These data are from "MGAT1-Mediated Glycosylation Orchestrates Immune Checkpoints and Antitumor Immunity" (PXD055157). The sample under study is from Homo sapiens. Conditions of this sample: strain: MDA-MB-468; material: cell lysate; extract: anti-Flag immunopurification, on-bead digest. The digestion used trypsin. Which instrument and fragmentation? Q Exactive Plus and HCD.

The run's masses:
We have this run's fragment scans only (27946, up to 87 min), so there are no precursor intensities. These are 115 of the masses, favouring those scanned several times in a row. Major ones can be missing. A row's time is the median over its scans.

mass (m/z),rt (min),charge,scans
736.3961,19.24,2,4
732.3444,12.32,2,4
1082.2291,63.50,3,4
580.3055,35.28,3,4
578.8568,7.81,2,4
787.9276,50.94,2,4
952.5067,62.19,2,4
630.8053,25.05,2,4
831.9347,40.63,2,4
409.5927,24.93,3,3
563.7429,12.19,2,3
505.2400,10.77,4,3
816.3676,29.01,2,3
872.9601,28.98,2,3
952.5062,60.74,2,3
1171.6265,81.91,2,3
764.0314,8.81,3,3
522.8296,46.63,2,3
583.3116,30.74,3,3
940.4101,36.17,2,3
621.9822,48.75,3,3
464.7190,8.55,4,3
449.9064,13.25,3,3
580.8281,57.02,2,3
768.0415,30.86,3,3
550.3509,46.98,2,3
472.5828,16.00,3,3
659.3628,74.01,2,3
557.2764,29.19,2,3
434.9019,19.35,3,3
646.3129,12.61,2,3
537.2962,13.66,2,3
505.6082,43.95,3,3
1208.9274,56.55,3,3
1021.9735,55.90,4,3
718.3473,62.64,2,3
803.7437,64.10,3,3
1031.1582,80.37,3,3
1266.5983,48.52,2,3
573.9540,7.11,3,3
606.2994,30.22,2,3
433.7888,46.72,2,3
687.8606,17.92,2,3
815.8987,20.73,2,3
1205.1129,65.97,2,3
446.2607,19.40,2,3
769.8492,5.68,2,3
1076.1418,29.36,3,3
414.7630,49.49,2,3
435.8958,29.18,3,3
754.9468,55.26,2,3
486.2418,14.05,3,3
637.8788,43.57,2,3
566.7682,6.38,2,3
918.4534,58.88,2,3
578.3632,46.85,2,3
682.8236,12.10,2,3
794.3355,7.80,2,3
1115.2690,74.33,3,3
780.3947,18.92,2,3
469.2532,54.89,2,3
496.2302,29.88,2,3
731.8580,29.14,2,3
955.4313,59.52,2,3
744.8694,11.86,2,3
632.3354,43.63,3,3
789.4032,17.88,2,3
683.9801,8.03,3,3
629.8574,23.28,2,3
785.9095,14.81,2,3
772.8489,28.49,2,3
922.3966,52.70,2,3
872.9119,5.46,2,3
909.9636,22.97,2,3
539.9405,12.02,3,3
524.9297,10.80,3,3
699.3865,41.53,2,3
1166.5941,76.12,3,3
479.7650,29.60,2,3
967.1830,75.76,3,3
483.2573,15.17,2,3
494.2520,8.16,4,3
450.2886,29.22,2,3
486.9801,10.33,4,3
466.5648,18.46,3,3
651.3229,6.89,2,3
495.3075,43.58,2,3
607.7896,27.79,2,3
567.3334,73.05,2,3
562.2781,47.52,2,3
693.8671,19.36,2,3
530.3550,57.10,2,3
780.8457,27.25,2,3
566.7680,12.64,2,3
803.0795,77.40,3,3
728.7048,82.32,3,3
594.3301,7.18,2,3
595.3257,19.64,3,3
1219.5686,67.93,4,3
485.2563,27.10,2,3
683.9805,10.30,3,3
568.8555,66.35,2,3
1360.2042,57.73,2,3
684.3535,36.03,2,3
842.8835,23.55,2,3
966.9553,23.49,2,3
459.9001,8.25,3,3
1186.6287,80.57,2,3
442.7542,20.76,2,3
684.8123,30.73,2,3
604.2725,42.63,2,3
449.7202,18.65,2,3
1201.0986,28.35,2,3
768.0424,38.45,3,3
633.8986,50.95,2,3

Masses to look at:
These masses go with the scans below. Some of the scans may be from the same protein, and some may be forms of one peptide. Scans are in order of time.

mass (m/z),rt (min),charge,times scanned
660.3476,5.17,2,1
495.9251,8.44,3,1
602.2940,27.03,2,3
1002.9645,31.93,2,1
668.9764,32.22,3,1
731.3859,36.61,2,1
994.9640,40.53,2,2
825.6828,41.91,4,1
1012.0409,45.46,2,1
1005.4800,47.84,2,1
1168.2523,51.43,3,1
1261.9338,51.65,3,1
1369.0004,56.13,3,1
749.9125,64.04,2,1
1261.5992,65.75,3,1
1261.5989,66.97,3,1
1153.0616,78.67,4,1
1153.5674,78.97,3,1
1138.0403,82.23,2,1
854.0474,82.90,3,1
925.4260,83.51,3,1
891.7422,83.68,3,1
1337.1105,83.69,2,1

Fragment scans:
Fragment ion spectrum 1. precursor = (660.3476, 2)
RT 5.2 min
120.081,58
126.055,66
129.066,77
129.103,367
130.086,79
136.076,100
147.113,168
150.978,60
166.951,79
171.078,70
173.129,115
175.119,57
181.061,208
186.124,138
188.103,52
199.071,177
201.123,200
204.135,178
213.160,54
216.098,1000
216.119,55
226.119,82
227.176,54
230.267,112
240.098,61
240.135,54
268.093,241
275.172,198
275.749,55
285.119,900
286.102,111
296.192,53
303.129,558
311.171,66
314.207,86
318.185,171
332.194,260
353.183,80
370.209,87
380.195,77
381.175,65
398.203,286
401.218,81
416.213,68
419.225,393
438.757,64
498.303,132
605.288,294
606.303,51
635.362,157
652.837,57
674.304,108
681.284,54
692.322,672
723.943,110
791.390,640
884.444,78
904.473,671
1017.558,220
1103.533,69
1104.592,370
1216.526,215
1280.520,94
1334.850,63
Interpretation: SQSIIVSGESGAGK 99%
From: Unconventional myosin-VI (MYO6, Q9UM54)
Assignments:
147.113	y1
204.135	y2
275.172	y3
332.194	y4
419.225	y5
605.288	y7
692.322	y8
791.390	y9
904.473	y10
1017.558	y11
1104.592	y12
216.098	b2
303.129	b3
416.213	b4
129.103	y1-H2O
130.086	y1-NH3
186.124	y2-H2O
401.218	y5-H2O
674.304	y8-H2O
199.071	b2-NH3
285.119	b3-H2O
286.102	b3-NH3
398.203	b4-H2O
884.444	b9-NH3
188.103	a2
129.066	int(GA)
173.129	int(SI-CO)
201.123	int(SI)
213.160	int(IV)
227.176	int(II)
314.207	int(SII)

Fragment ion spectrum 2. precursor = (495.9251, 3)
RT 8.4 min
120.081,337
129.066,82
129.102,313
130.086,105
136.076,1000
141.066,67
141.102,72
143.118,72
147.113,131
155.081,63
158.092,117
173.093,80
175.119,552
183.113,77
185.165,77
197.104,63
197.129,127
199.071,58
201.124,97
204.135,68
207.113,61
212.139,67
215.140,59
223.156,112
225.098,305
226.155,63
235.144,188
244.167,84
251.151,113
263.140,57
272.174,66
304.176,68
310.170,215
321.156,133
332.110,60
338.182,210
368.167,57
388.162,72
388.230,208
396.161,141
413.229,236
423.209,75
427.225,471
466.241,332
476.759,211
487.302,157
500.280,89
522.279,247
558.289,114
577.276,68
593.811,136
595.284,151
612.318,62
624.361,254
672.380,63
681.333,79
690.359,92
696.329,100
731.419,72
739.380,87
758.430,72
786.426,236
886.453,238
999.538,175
Interpretation: VYSHLFDHVVNR 99%
From: Unconventional myosin-VI (MYO6, Q9UM54)
Assignments:
175.119	y1
388.230	y3
487.302	y4
624.361	y5
739.380	y6
886.453	y7
999.538	y8
612.318	y10^2
263.140	b2
158.092	y1-NH3
235.144	a2
338.182	int(SHL)
388.162	int(YSH)
120.081	F immonium
136.076	Y immonium

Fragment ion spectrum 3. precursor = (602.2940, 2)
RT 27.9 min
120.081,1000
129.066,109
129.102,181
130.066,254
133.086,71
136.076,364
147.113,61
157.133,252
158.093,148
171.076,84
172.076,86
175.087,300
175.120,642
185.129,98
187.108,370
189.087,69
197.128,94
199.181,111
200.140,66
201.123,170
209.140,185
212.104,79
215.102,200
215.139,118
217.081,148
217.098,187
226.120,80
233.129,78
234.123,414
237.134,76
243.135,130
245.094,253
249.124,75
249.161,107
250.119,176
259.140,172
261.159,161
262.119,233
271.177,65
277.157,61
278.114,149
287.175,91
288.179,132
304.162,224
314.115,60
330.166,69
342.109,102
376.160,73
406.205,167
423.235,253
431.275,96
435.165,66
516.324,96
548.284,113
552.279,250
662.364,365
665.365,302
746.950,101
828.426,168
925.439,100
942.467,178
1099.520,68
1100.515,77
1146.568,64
Interpretation: NFNYIEFTR 99%
From: Myosin regulatory light chain 12B (MYL12B, O14950) (or a close relative)
Assignments:
175.120	y1
423.235	y3
552.279	y4
665.365	y5
828.426	y6
942.467	y7
262.119	b2
376.160	b3
158.093	y1-NH3
259.140	y2-NH3
406.205	y3-NH3
925.439	y7-NH3
245.094	b2-NH3
234.123	a2
215.139	int(IE-CO)
243.135	int(IE)
249.124	int(FT)
249.161	int(YI-CO)
250.119	int(NY-CO)
277.157	int(YI)
278.114	int(NY)
120.081	F immonium
136.076	Y immonium

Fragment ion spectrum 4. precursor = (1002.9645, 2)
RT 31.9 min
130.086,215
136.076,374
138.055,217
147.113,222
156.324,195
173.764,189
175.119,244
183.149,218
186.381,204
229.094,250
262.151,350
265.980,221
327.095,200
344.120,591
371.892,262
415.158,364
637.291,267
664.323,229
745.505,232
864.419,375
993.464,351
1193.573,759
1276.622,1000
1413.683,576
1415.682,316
Interpretation: NNDALHM[+15.9949]SLESLIC[+57.0215]ESR 99%
From: Unconventional myosin-VI (MYO6, Q9UM54)
Assignments:
175.119	y1
262.151	y2
864.419	y7
993.464	y8
1193.573	y10
229.094	b2
344.120	b3
415.158	b4
1276.622	y11-CH4SO
1413.683	y12-CH4SO
327.095	b3-NH3

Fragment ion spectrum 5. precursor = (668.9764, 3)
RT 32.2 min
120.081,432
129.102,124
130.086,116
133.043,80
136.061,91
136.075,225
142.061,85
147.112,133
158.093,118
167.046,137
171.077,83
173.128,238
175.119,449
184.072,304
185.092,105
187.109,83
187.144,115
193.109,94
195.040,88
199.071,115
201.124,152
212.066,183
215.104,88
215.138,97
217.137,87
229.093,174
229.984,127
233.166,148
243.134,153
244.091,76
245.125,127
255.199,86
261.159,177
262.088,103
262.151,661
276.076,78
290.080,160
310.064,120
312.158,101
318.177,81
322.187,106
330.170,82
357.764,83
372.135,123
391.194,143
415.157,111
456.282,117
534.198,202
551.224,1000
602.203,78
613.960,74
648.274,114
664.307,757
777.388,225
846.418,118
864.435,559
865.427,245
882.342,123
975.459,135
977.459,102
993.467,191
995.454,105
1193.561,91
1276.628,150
The same neutral mass as scan 4, at another charge and at about the same time. Shared peaks include scan 4's b2, b4, y1, y2 and y8.
Interpretation: NNDALHM[+15.9949]SLESLIC[+57.0215]ESR 99%
From: Unconventional myosin-VI (MYO6, Q9UM54)
Assignments:
175.119	y1
262.151	y2
391.194	y3
551.224	y4
664.307	y5
777.388	y6
993.467	y8
229.093	b2
415.157	b4
158.093	y1-NH3
245.125	y2-NH3
534.198	y4-NH3
846.418	y7-H2O
975.459	y8-H2O
1276.628	y11-CH4SO
212.066	b2-NH3
648.274	b6-NH3
882.342	b8-NH3
173.128	int(SL-CO)
201.124	int(SL)
215.138	int(LE-CO)
243.134	int(LE)
262.088	int(C[+57.0215]E-CO)
290.080	int(C[+57.0215]E)
322.187	int(ALH)
372.135	int(HM[+15.9949]S)
133.043	C(cam) immonium

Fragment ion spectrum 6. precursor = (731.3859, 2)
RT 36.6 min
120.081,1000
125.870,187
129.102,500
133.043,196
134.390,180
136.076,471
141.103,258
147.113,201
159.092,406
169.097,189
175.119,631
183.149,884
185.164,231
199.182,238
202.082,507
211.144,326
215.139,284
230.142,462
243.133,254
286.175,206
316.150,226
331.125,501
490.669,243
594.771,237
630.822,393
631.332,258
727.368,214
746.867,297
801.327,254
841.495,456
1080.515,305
Interpretation: unidentified

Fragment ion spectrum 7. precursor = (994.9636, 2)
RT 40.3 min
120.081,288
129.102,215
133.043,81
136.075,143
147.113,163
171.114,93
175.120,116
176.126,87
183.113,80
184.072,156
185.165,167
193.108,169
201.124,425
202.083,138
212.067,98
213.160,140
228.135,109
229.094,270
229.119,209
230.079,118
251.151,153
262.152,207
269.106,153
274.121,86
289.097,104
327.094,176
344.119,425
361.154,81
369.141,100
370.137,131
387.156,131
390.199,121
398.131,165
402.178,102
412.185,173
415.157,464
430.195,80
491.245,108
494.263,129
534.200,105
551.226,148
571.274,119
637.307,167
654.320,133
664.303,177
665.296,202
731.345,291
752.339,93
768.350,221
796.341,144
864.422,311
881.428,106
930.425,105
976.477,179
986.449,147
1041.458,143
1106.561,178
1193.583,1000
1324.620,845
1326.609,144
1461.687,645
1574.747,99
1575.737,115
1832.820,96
Relative to scan 5, this peptide measures about 15.99 Da lighter. Shared peaks include that scan's b2, b4, y1, y2, y4 and y5.
Interpretation: NNDALHMSLESLIC[+57.0215]ESR 99%
From: Unconventional myosin-VI (MYO6, Q9UM54)
Assignments:
175.120	y1
262.152	y2
551.226	y4
664.303	y5
864.422	y7
1106.561	y9
1193.583	y10
1324.620	y11
1461.687	y12
731.345	y12^2
1574.747	y13
229.094	b2
344.119	b3
415.157	b4
665.296	b6
796.341	b7
534.200	y4-NH3
212.067	b2-NH3
327.094	b3-NH3
398.131	b4-NH3
637.307	a6
768.350	a7
986.449	precursor-NH3^2
183.113	int(SL-H2O)
201.124	int(SL)
202.083	int(ND-CO)
230.079	int(ND)
251.151	int(LH)
269.106	int(HM)
274.121	int(IC[+57.0215])
133.043	C(cam) immonium
1575.737	y13 iso1

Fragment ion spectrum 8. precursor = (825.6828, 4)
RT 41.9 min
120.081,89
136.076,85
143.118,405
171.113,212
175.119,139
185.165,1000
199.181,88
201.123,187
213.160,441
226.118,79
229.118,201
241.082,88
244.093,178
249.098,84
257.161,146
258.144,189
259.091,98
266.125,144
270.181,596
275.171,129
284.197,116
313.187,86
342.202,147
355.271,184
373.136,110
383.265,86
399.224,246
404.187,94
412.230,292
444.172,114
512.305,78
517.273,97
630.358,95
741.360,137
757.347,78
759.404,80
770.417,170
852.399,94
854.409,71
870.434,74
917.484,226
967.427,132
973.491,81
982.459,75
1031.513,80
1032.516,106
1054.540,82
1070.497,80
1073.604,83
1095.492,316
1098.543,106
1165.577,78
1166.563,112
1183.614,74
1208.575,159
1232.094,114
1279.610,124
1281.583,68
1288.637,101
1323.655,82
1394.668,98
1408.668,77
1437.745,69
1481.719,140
Interpretation: LVGILDILDEENRLPQPSDQHFTSAVHQK 90%
From: Unconventional myosin-VI (MYO6, Q9UM54)
Assignments:
275.171	y2
412.230	y3
770.417	y7
917.484	y8
1054.540	y9
1481.719	y13
741.360	y13^2
1232.094	y21^2
1288.637	y22^2
213.160	b2
270.181	b3
383.265	b4
257.161	y2-H2O
258.144	y2-NH3
1165.577	y10-NH3
1279.610	y11-H2O
185.165	a2
355.271	a4
143.118	int(GI-CO)
171.113	int(GI)
201.123	int(LD-CO)
226.118	int(PQ)
229.118	int(LD)
241.082	int(EE-H2O)
244.093	int(EN)
259.091	int(EE)
266.125	int(QH)
284.197	int(GIL)
342.202	int(ILD)
373.136	int(EEN)
399.224	int(GILD)
120.081	F immonium
Likely co-fragmented peptide: IAQLEEELEEEQGNTELINDR, 3+, precursor 824.73. Ions: y1 175.119, b3 313.187, y3 404.187, y4 517.273, y5 630.358, y6 759.404, y9 1031.513

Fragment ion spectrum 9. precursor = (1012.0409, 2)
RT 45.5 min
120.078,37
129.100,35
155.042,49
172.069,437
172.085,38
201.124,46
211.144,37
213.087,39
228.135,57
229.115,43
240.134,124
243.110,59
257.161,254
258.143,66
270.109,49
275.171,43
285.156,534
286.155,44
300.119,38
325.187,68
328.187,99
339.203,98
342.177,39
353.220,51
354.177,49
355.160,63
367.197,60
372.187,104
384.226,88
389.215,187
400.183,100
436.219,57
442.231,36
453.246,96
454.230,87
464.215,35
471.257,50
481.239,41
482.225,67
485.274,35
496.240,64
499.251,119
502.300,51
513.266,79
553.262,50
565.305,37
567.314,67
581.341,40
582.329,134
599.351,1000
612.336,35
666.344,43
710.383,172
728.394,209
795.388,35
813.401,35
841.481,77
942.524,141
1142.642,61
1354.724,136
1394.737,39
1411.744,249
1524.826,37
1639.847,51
Interpretation: GNIVDIGPDSLTIEPLNQK 99%
From: Unconventional myosin-VI (MYO6, Q9UM54)
Assignments:
275.171	y2
389.215	y3
502.300	y4
599.351	y5
728.394	y6
841.481	y7
942.524	y8
1142.642	y10
1354.724	y12
1411.744	y13
1524.826	y14
1639.847	y15
285.156	b3
384.226	b4
499.251	b5
612.336	b6
258.143	y2-NH3
372.187	y3-NH3
485.274	y4-NH3
582.329	y5-NH3
710.383	y6-H2O
367.197	b4-NH3
481.239	b5-H2O
482.225	b5-NH3
257.161	a3
471.257	a5
201.124	int(SL)
211.144	int(PL)
213.087	int(PD)
228.135	int(NI)
243.110	int(NQ)
270.109	int(GPD)
300.119	int(PDS)
325.187	int(PLN)
328.187	int(IVD)
442.231	int(NIVD)
453.246	int(PLNQ)
454.230	int(EPLN)

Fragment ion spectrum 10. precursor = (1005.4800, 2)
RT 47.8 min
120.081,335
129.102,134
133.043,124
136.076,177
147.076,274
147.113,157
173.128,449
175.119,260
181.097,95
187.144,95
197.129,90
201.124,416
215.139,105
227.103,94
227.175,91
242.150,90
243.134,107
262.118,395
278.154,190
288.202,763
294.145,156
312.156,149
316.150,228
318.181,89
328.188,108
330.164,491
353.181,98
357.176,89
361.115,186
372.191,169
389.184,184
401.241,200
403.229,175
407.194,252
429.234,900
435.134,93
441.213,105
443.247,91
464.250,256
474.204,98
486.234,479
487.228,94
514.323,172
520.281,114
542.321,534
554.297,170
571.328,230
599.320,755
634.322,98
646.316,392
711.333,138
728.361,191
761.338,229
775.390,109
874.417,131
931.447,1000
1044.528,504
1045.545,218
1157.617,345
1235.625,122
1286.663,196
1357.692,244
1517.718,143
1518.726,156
Interpretation: SLEYC[+57.0215]AELLGLDQDDLR 99%
From: Unconventional myosin-VI (MYO6, Q9UM54)
Assignments:
175.119	y1
288.202	y2
403.229	y3
646.316	y5
761.338	y6
874.417	y7
931.447	y8
1044.528	y9
1157.617	y10
1286.663	y11
1357.692	y12
1517.718	y13
201.124	b2
330.164	b3
312.156	b3-H2O
173.128	a2
357.176	int(LDQ)
361.115	int(C[+57.0215]AE)
474.204	int(C[+57.0215]AEL)
133.043	C(cam) immonium
136.076	Y immonium
1518.726	y13 iso1

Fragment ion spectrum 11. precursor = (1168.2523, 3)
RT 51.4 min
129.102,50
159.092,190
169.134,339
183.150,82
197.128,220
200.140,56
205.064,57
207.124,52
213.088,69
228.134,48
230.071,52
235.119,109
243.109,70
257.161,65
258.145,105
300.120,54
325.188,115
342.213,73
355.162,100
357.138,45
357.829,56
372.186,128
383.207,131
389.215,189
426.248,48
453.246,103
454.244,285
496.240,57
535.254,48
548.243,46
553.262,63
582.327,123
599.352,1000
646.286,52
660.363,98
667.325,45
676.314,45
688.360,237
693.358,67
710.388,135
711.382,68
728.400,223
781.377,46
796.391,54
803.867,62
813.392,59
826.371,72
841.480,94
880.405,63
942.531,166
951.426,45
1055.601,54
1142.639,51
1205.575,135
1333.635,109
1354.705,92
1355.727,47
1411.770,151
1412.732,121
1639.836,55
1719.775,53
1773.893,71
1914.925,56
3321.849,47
Relative to scan 9, the neutral mass is about 1479.67 Da heavier. Recurring here: that scan's y5, y6, y7, y8, y10, y12, y13 and y15.
Interpretation: PVWAPHPTDGFQM[+15.9949]GNIVDIGPDSLTIEPLNQK 99%
From: Unconventional myosin-VI (MYO6, Q9UM54)
Assignments:
389.215	y3
599.352	y5
728.400	y6
841.480	y7
942.531	y8
1055.601	y9
1142.639	y10
1354.705	y12
1411.770	y13
1639.836	y15
197.128	b2
383.207	b3
454.244	b4
688.360	b6
1205.575	b11
1333.635	b12
667.325	b12^2
826.371	b15^2
129.102	y1-H2O
257.161	y2-H2O
258.145	y2-NH3
372.186	y3-NH3
582.327	y5-NH3
710.388	y6-H2O
1914.925	b18-CH4SO
169.134	a2
426.248	a4
660.363	a6
200.140	int(NI-CO)
205.064	int(M[+15.9949]G)
207.124	int(PH-CO)
213.088	int(PD)
228.134	int(NI)
235.119	int(PH)
243.109	int(NQ)
300.120	int(PDS)
325.188	int(PLN)
357.138	int(GPDS)
453.246	int(PLNQ)
548.243	int(PHPTD)
646.286	int(PTDGFQ)
159.092	W immonium

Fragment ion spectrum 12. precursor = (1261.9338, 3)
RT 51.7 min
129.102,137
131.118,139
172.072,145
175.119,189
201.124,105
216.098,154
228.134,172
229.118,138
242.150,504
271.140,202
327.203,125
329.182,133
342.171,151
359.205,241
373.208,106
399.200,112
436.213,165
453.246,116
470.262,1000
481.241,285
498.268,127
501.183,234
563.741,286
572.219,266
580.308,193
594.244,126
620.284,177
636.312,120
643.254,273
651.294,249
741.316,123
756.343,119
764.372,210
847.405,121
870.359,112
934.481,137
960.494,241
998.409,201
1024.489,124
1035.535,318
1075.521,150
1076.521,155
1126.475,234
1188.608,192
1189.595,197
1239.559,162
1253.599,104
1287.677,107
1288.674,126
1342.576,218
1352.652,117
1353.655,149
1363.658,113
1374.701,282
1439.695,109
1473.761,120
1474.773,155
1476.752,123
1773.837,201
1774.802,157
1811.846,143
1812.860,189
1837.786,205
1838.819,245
Interpretation: MTSHHFEGAQILSQLQC[+57.0215]SGMVSVLDLM[+15.9949]QGGYPSR as its M+3 isotope 85% / other 15%
From: Unconventional myosin-VI (MYO6, Q9UM54)
Assignments:
175.119	y1
359.205	y3
636.312	y6
764.372	y7
1024.489	y9
1812.860	y17
594.244	b5
741.316	b6
870.359	b7
998.409	b9
1126.475	b10
563.741	b10^2
1239.559	b11
620.284	b11^2
1352.652	b12
847.405	y8-CH4SO
960.494	y9-CH4SO
1075.521	y10-CH4SO
1188.608	y11-CH4SO
1287.677	y12-CH4SO
1374.701	y13-CH4SO
329.182	int(LSQ)
1076.521	y10-CH4SO iso1
1288.674	y12-CH4SO iso1
1353.655	b12 iso1

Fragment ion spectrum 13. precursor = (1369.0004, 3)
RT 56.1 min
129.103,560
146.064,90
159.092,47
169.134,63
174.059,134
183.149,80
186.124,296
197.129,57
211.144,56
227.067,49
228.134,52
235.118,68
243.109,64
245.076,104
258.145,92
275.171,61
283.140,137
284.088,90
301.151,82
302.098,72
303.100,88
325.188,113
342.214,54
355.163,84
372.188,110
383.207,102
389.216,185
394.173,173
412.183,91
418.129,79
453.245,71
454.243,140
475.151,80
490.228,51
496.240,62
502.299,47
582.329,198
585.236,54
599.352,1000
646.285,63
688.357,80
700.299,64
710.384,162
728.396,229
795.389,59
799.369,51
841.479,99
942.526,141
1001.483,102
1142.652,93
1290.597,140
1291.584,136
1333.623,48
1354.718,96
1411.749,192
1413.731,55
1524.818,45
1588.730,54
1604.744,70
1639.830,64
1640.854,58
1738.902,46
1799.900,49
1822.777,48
Relative to scan 11, the neutral mass is about 602.24 Da heavier. Recurring here: scan 11's y3, y5, y6, y7, y8, y10, y12 and y13. Moved by the same mass: that scan's b2 to 799.369 (b7 here), b6 to 1290.597 (b11 here).
Interpretation: [+42.0106]-MEDGKPVWAPHPTDGFQM[+15.9949]GNIVDIGPDSLTIEPLNQK 99%
From: Unconventional myosin-VI (MYO6, Q9UM54)
Assignments:
275.171	y2
389.216	y3
502.299	y4
599.352	y5
728.396	y6
841.479	y7
942.526	y8
1142.652	y10
1354.718	y12
1411.749	y13
1524.818	y14
174.059	b1
303.100	b2
418.129	b3
475.151	b4
700.299	b6
799.369	b7
1290.597	b11
129.103	y1-H2O
258.145	y2-NH3
372.188	y3-NH3
582.329	y5-NH3
710.384	y6-H2O
585.236	b5-H2O
146.064	a1
169.134	int(PV-CO)
183.149	int(PL-CO)
186.124	int(GK)
197.129	int(PV)
211.144	int(PL)
227.067	int(ED-H2O)
228.134	int(NI)
235.118	int(PH)
243.109	int(NQ)
245.076	int(ED)
284.088	int(EDG-H2O)
301.151	int(DGK)
302.098	int(EDG)
325.188	int(PLN)
383.207	int(PVW)
453.245	int(PLNQ)
454.243	int(PVWA)
646.285	int(PTDGFQ)
688.357	int(PVWAPH)
159.092	W immonium

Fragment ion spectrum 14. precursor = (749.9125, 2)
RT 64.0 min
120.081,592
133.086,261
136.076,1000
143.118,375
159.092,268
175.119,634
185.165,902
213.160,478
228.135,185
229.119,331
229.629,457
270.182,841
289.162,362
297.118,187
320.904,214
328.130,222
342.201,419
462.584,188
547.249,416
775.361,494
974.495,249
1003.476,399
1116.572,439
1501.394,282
Interpretation: LVGILDILDEENR 99%
From: Unconventional myosin-VI (MYO6, Q9UM54)
Assignments:
175.119	y1
289.162	y2
547.249	y4
775.361	y6
1003.476	y8
1116.572	y9
213.160	b2
270.182	b3
185.165	a2
229.119	int(LD)
342.201	int(ILD)

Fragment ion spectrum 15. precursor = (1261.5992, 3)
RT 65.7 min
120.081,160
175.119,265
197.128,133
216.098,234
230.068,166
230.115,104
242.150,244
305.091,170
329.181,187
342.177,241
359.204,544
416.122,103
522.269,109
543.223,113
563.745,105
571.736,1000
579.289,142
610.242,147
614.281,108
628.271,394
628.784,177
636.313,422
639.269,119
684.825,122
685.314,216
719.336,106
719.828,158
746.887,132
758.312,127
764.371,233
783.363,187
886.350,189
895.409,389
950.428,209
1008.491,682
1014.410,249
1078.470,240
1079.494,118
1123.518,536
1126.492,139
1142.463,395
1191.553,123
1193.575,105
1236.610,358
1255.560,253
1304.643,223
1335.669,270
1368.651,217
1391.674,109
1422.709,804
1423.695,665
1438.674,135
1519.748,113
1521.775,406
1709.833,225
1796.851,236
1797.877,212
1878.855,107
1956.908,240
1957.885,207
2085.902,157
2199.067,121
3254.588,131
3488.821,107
Interpretation: M[+15.9949]TSHHFEGAQILSQLQC[+57.0215]SGMVSVLDLMQGGYPSR as its M+2 isotope 95%
From: Unconventional myosin-VI (MYO6, Q9UM54)
Assignments:
175.119	y1
359.204	y3
522.269	y4
579.289	y5
636.313	y6
764.371	y7
895.409	y8
1008.491	y9
1123.518	y10
1236.610	y11
1335.669	y12
1422.709	y13
1521.775	y14
1709.833	y16
1796.851	y17
1956.908	y18
610.242	b5
886.350	b7
1014.410	b9
1142.463	b10
571.736	b10^2
1255.560	b11
628.271	b11^2
1368.651	b12
684.825	b12^2
342.177	y3-NH3
1078.470	b10-CH4SO
1191.553	b11-CH4SO
1304.643	b12-CH4SO
1391.674	b13-CH4SO
719.336	b13-H2O^2
719.828	b13-NH3^2
783.363	b14-H2O^2
216.098	int(SQ)
242.150	int(QI)
305.091	int(C[+57.0215]SG)
329.181	int(LSQ)
120.081	F immonium

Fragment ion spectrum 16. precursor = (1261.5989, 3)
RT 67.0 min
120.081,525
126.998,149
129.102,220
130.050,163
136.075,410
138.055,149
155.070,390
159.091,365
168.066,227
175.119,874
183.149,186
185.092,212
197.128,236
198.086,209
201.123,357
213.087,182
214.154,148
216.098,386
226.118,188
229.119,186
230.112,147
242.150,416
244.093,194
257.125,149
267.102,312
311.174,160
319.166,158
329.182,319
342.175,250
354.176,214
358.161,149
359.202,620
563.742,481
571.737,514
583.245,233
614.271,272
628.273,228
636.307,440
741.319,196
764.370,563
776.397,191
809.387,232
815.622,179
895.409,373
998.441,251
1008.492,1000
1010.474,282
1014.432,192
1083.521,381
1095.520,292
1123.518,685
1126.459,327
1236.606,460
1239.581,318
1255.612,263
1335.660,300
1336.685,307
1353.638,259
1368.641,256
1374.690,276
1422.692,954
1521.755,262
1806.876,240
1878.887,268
Interpretation: M[+15.9949]TSHHFEGAQILSQLQC[+57.0215]SGMVSVLDLMQGGYPSR as its M+2 isotope 75% / MTSHHFEGAQILSQLQC[+57.0215]SGM[+15.9949]VSVLDLMQGGYPSR as its M+2 isotope 15%
The doubt is over which residue is modified.
From: Unconventional myosin-VI (MYO6, Q9UM54)
Assignments (best match):
175.119	y1
359.202	y3
636.307	y6
764.370	y7
895.409	y8
1008.492	y9
1123.518	y10
1236.606	y11
1335.660	y12
1422.692	y13
1521.755	y14
571.737	b10^2
628.273	b11^2
1368.641	b12
342.175	y3-NH3
185.092	b2-CH4SO
1806.876	b16-H2O
198.086	int(SQ-H2O)
201.123	int(LS)
214.154	int(QI-CO)
216.098	int(SQ)
229.119	int(LD)
242.150	int(QI)
257.125	int(GAQ)
311.174	int(LSQ-H2O)
329.182	int(LSQ)
120.081	F immonium
136.075	Y immonium

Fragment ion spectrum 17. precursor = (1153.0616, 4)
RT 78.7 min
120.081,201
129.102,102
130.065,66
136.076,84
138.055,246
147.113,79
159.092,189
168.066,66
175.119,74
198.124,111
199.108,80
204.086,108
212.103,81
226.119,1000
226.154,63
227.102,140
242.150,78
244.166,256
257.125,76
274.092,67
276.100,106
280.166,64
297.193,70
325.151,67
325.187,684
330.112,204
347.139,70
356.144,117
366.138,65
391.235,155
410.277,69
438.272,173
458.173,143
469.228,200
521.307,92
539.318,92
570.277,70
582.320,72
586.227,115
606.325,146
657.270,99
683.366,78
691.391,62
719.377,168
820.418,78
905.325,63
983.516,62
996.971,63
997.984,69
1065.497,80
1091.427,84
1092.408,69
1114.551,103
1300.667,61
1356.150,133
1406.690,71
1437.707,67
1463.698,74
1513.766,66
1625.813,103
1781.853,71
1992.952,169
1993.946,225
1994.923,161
Interpretation: EAM[+15.9949]QQADDWLGVPQVITPEEIIHPDVDEHSVMTYLSQFPK 90%
From: Filamin-B (FLNB, O75369)
Assignments:
147.113	y1
244.166	y2
391.235	y3
606.325	y5
983.516	y8
1114.551	y9
1300.667	y11
1437.707	y12
719.377	y12^2
1992.952	y17
996.971	y17^2
1065.497	y18^2
1356.150	y23^2
1406.690	y24^2
905.325	b8
1091.427	b9
129.102	y1-H2O
226.154	y2-H2O
330.112	b3-H2O
458.173	b4-H2O
586.227	b5-H2O
657.270	b6-H2O
1993.946	b35-NH3^2
325.187	int(VPQ)
347.139	int(AM[+15.9949]Q)
356.144	int(PEE)
438.272	int(PQVI)
469.228	int(PEEI)
539.318	int(PQVIT)
120.081	F immonium
136.076	Y immonium
159.092	W immonium

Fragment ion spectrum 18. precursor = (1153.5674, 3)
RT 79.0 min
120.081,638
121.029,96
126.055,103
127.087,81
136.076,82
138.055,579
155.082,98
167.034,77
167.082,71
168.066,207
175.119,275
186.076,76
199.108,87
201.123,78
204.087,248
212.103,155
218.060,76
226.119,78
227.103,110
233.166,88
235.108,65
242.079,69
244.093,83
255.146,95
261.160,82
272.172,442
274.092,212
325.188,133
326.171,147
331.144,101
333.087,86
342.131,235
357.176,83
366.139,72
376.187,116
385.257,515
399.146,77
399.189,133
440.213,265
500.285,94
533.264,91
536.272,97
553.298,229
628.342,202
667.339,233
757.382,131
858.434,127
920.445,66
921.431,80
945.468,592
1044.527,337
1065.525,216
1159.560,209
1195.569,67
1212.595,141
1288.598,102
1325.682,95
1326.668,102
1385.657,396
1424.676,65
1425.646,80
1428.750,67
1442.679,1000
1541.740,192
Interpretation: NPLDINPSVDFLFDC[+57.0215]GLVGPEDVSTEQDLPR 90%
From: Zinc finger MYM-type protein 3 (ZMYM3, Q14202)
Assignments:
175.119	y1
272.172	y2
385.257	y3
500.285	y4
628.342	y5
757.382	y6
858.434	y7
945.468	y8
1044.527	y9
1159.560	y10
1288.598	y11
1385.657	y12
1442.679	y13
1541.740	y14
212.103	b2
325.188	b3
440.213	b4
553.298	b5
667.339	b6
1065.525	b10
1212.595	b11
1325.682	b12
255.146	y2-NH3
1424.676	y13-H2O
1425.646	y13-NH3
536.272	b5-NH3
1195.569	b11-NH3
127.087	int(GP-CO)
155.082	int(GP)
199.108	int(PE-CO)
218.060	int(C[+57.0215]G)
227.103	int(PE)
233.166	int(FL-CO)
244.093	int(QD)
261.160	int(FL)
326.171	int(PLD)
331.144	int(C[+57.0215]GL)
333.087	int(DC[+57.0215]G)
342.131	int(PED)
357.176	int(QDL)
376.187	int(DFL)
399.189	int(PSVD)
120.081	F immonium

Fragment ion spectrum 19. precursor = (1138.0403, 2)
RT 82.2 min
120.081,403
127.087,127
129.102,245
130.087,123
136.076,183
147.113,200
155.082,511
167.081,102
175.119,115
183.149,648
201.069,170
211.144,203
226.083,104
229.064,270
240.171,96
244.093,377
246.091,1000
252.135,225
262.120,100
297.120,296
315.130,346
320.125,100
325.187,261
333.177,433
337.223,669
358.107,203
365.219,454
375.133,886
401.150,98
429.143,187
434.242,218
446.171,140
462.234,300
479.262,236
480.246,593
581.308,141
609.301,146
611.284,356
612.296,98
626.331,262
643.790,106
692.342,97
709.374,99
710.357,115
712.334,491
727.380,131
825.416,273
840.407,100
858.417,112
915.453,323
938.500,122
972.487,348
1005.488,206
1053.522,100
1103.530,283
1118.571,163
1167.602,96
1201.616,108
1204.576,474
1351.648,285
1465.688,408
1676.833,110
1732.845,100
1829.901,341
Interpretation: MNEAPGPINFTMFLTMFGEK 99%
From: Myosin regulatory light chain 12B (MYL12B, O14950) (or a close relative)
Assignments:
147.113	y1
333.177	y3
480.246	y4
611.284	y5
712.334	y6
825.416	y7
972.487	y8
1103.530	y9
1204.576	y10
1351.648	y11
1465.688	y12
1732.845	y15
1829.901	y16
915.453	y16^2
246.091	b2
375.133	b3
446.171	b4
129.102	y1-H2O
130.087	y1-NH3
462.234	y4-H2O
858.417	y15-NH3^2
229.064	b2-NH3
358.107	b3-NH3
429.143	b4-NH3
127.087	int(PG-CO)
155.082	int(PG)
183.149	int(PI-CO)
211.144	int(PI)
226.083	int(NE-H2O)
244.093	int(NE)
252.135	int(PGP)
262.120	int(NF)
297.120	int(NEA-H2O)
315.130	int(NEA)
325.187	int(PIN)
365.219	int(PGPI)
479.262	int(PGPIN)
626.331	int(PGPINF)
120.081	F immonium

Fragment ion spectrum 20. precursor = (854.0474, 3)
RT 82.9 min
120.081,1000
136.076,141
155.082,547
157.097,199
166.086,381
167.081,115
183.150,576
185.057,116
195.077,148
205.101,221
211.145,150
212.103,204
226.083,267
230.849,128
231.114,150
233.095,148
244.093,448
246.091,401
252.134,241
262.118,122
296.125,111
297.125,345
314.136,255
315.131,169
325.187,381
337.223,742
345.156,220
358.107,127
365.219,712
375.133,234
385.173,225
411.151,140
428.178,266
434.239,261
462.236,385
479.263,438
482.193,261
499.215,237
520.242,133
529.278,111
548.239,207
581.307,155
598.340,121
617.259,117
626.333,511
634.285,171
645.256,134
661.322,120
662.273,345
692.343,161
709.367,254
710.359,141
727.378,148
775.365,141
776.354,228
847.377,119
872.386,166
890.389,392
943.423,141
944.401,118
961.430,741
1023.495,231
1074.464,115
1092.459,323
Interpretation: NPTDAYLDAMMNEAPGPINFTMF 99%
From: Myosin regulatory light chain 12B (MYL12B, O14950)
Assignments:
166.086	y1
297.125	y2
1023.495	y9
212.103	b2
428.178	b4
499.215	b5
662.273	b6
775.365	b7
890.389	b8
961.430	b9
1092.459	b10
195.077	b2-NH3
296.125	b3-NH3
411.151	b4-NH3
482.193	b5-NH3
645.256	b6-NH3
872.386	b8-H2O
943.423	b9-H2O
944.401	b9-NH3
1074.464	b10-H2O
634.285	a6
252.134	int(PGP)
314.136	int(PTD)
315.131	int(NEA)
325.187	int(PIN)
365.219	int(PGPI)
375.133	int(MNE)
385.173	int(PTDA)
479.263	int(PGPIN)
548.239	int(PTDAY)
626.333	int(PGPINF)
661.322	int(PTDAYL)
120.081	F immonium
136.076	Y immonium

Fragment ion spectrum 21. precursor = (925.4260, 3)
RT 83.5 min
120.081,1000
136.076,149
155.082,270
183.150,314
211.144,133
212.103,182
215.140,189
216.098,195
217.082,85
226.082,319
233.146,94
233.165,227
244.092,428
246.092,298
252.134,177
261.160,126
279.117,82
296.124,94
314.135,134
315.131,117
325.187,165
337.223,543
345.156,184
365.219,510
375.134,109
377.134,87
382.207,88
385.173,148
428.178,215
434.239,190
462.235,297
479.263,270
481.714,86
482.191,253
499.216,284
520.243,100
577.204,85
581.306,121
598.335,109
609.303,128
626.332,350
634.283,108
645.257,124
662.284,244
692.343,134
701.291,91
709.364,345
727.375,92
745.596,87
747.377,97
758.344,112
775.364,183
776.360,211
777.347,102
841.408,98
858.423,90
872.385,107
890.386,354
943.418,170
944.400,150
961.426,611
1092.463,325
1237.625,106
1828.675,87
Relative to scan 20, this peptide measures about 214.14 Da heavier. Shared peaks include that scan's b2, b4, b5, b6, b7, b8, b9 and b10. Shifted by that mass: that scan's y9 to 1237.625 (y11 here).
Interpretation: NPTDAYLDAMMNEAPGPINFTMFLT 90%
From: Myosin regulatory light chain 12B (MYL12B, O14950)
Assignments:
233.146	y2
1237.625	y11
212.103	b2
428.178	b4
499.216	b5
662.284	b6
775.364	b7
890.386	b8
961.426	b9
1092.463	b10
215.140	y2-H2O
296.124	b3-NH3
482.191	b5-NH3
645.257	b6-NH3
758.344	b7-NH3
872.385	b8-H2O
943.418	b9-H2O
944.400	b9-NH3
634.283	a6
252.134	int(PGP)
314.135	int(PTD)
315.131	int(NEA)
325.187	int(PIN)
365.219	int(PGPI)
375.134	int(MNE)
377.134	int(MMN)
382.207	int(GPIN)
385.173	int(PTDA)
479.263	int(PGPIN)
626.332	int(PGPINF)
120.081	F immonium
136.076	Y immonium

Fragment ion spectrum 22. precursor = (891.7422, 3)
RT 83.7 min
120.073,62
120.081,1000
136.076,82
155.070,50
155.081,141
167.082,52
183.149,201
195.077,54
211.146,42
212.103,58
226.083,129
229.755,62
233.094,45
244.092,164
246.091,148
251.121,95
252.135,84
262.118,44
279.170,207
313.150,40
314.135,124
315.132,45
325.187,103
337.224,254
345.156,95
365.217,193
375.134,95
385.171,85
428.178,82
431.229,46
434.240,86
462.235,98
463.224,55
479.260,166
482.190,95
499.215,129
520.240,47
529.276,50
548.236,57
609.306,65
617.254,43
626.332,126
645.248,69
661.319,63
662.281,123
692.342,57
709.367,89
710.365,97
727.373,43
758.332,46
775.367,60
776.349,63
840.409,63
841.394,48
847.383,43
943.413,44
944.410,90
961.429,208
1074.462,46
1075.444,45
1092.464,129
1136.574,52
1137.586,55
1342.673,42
Against scan 21, the neutral mass is about 101.05 Da lighter. The peaks in common include that scan's b2, b4, b5, b6, b7, b9 and b10. Shifted by that mass: that scan's y11 to 1136.574 (y10 here).
Interpretation: NPTDAYLDAMMNEAPGPINFTMFL 90%
From: Myosin regulatory light chain 12B (MYL12B, O14950)
Assignments:
279.170	y2
1136.574	y10
212.103	b2
313.150	b3
428.178	b4
499.215	b5
662.281	b6
775.367	b7
961.429	b9
1092.464	b10
195.077	b2-NH3
482.190	b5-NH3
645.248	b6-NH3
758.332	b7-NH3
943.413	b9-H2O
944.410	b9-NH3
1074.462	b10-H2O
1075.444	b10-NH3
155.081	int(PG)
183.149	int(PI-CO)
211.146	int(PI)
226.083	int(NE-H2O)
233.094	int(TM)
244.092	int(NE)
246.091	int(MN)
252.135	int(PGP)
262.118	int(NF)
314.135	int(PTD)
315.132	int(NEA)
325.187	int(PIN)
365.217	int(PGPI)
375.134	int(MNE)
385.171	int(PTDA)
479.260	int(PGPIN)
548.236	int(PTDAY)
626.332	int(PGPINF)
661.319	int(PTDAYL)
120.081	F immonium
136.076	Y immonium
1137.586	y10 iso1

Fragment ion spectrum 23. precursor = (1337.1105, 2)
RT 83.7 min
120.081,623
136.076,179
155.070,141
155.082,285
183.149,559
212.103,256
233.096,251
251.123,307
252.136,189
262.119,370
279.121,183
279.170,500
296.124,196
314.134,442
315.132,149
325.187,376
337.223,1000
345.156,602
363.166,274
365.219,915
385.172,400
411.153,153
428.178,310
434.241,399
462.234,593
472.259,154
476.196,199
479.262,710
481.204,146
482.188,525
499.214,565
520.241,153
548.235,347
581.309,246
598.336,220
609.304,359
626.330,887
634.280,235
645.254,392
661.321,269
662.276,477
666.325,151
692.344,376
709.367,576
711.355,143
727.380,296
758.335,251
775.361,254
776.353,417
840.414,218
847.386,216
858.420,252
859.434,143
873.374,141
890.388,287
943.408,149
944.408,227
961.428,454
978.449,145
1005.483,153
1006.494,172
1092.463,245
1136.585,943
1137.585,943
The same neutral mass as scan 22, at another charge and at about the same time. Recurring here: scan 22's b4, b5, b6, b7, b9, b10, y2 and y10.
Interpretation: NPTDAYLDAMMNEAPGPINFTMFL 90%
From: Myosin regulatory light chain 12B (MYL12B, O14950)
Assignments:
279.170	y2
1136.585	y10
212.103	b2
428.178	b4
499.214	b5
662.276	b6
775.361	b7
890.388	b8
961.428	b9
1092.463	b10
296.124	b3-NH3
411.153	b4-NH3
481.204	b5-H2O
482.188	b5-NH3
645.254	b6-NH3
758.335	b7-NH3
943.408	b9-H2O
634.280	a6
252.136	int(PGP)
314.134	int(PTD)
315.132	int(NEA)
325.187	int(PIN)
345.156	int(NFT-H2O)
363.166	int(NFT)
365.219	int(PGPI)
385.172	int(PTDA)
479.262	int(PGPIN)
548.235	int(PTDAY)
626.330	int(PGPINF)
661.321	int(PTDAYL)
120.081	F immonium
136.076	Y immonium
1137.585	y10 iso1

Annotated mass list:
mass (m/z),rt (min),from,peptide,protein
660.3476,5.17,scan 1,SQSIIVSGESGAGK,MYO6
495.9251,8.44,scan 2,VYSHLFDHVVNR,MYO6
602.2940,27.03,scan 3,NFNYIEFTR,MYL12B (or a close relative)
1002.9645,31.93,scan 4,NNDALHM[+15.9949]SLESLIC[+57.0215]ESR,MYO6
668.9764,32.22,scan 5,NNDALHM[+15.9949]SLESLIC[+57.0215]ESR,MYO6
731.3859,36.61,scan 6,unassigned,-
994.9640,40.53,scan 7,NNDALHMSLESLIC[+57.0215]ESR,MYO6
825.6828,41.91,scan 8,LVGILDILDEENRLPQPSDQHFTSAVHQK,MYO6
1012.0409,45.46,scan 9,GNIVDIGPDSLTIEPLNQK,MYO6
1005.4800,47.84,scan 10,SLEYC[+57.0215]AELLGLDQDDLR,MYO6
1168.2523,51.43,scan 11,PVWAPHPTDGFQM[+15.9949]GNIVDIGPDSLTIEPLNQK,MYO6
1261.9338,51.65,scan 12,MTSHHFEGAQILSQLQC[+57.0215]SGMVSVLDLM[+15.9949]QGGYPSR as its M+3 isotope,MYO6
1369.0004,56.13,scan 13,[+42.0106]-MEDGKPVWAPHPTDGFQM[+15.9949]GNIVDIGPDSLTIEPLNQK,MYO6
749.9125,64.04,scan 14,LVGILDILDEENR,MYO6
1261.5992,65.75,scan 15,M[+15.9949]TSHHFEGAQILSQLQC[+57.0215]SGMVSVLDLMQGGYPSR as its M+2 isotope,MYO6
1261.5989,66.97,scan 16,M[+15.9949]TSHHFEGAQILSQLQC[+57.0215]SGMVSVLDLMQGGYPSR as its M+2 isotope (site uncertain),MYO6
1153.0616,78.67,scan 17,EAM[+15.9949]QQADDWLGVPQVITPEEIIHPDVDEHSVMTYLSQFPK,FLNB
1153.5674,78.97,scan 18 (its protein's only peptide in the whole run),NPLDINPSVDFLFDC[+57.0215]GLVGPEDVSTEQDLPR,ZMYM3 (rests on one peptide)
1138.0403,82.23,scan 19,MNEAPGPINFTMFLTMFGEK,MYL12B (or a close relative)
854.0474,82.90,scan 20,NPTDAYLDAMMNEAPGPINFTMF,MYL12B
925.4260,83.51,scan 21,NPTDAYLDAMMNEAPGPINFTMFLT,MYL12B
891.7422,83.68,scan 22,NPTDAYLDAMMNEAPGPINFTMFL,MYL12B
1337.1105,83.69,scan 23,NPTDAYLDAMMNEAPGPINFTMFL,MYL12B

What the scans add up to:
- Scans 1, 2, 4, 5, 7, 8, 9, 10, 11, 12, 13, 14, 15 and 16: 10 peptides of Unconventional myosin-VI (MYO6, Q9UM54). These scans cover residues 1-37, 144-157, 371-387, 427-438, 522-550, 597-613 and 675-708 of its 1294 residues.
- Scans 3, 19, 20, 21, 22 and 23: 5 peptides of Myosin regulatory light chain 12B (MYL12B, O14950). These scans cover residues 64-93 and 153-161 of its 172 residues. 2 of the peptides could also come from a close relative.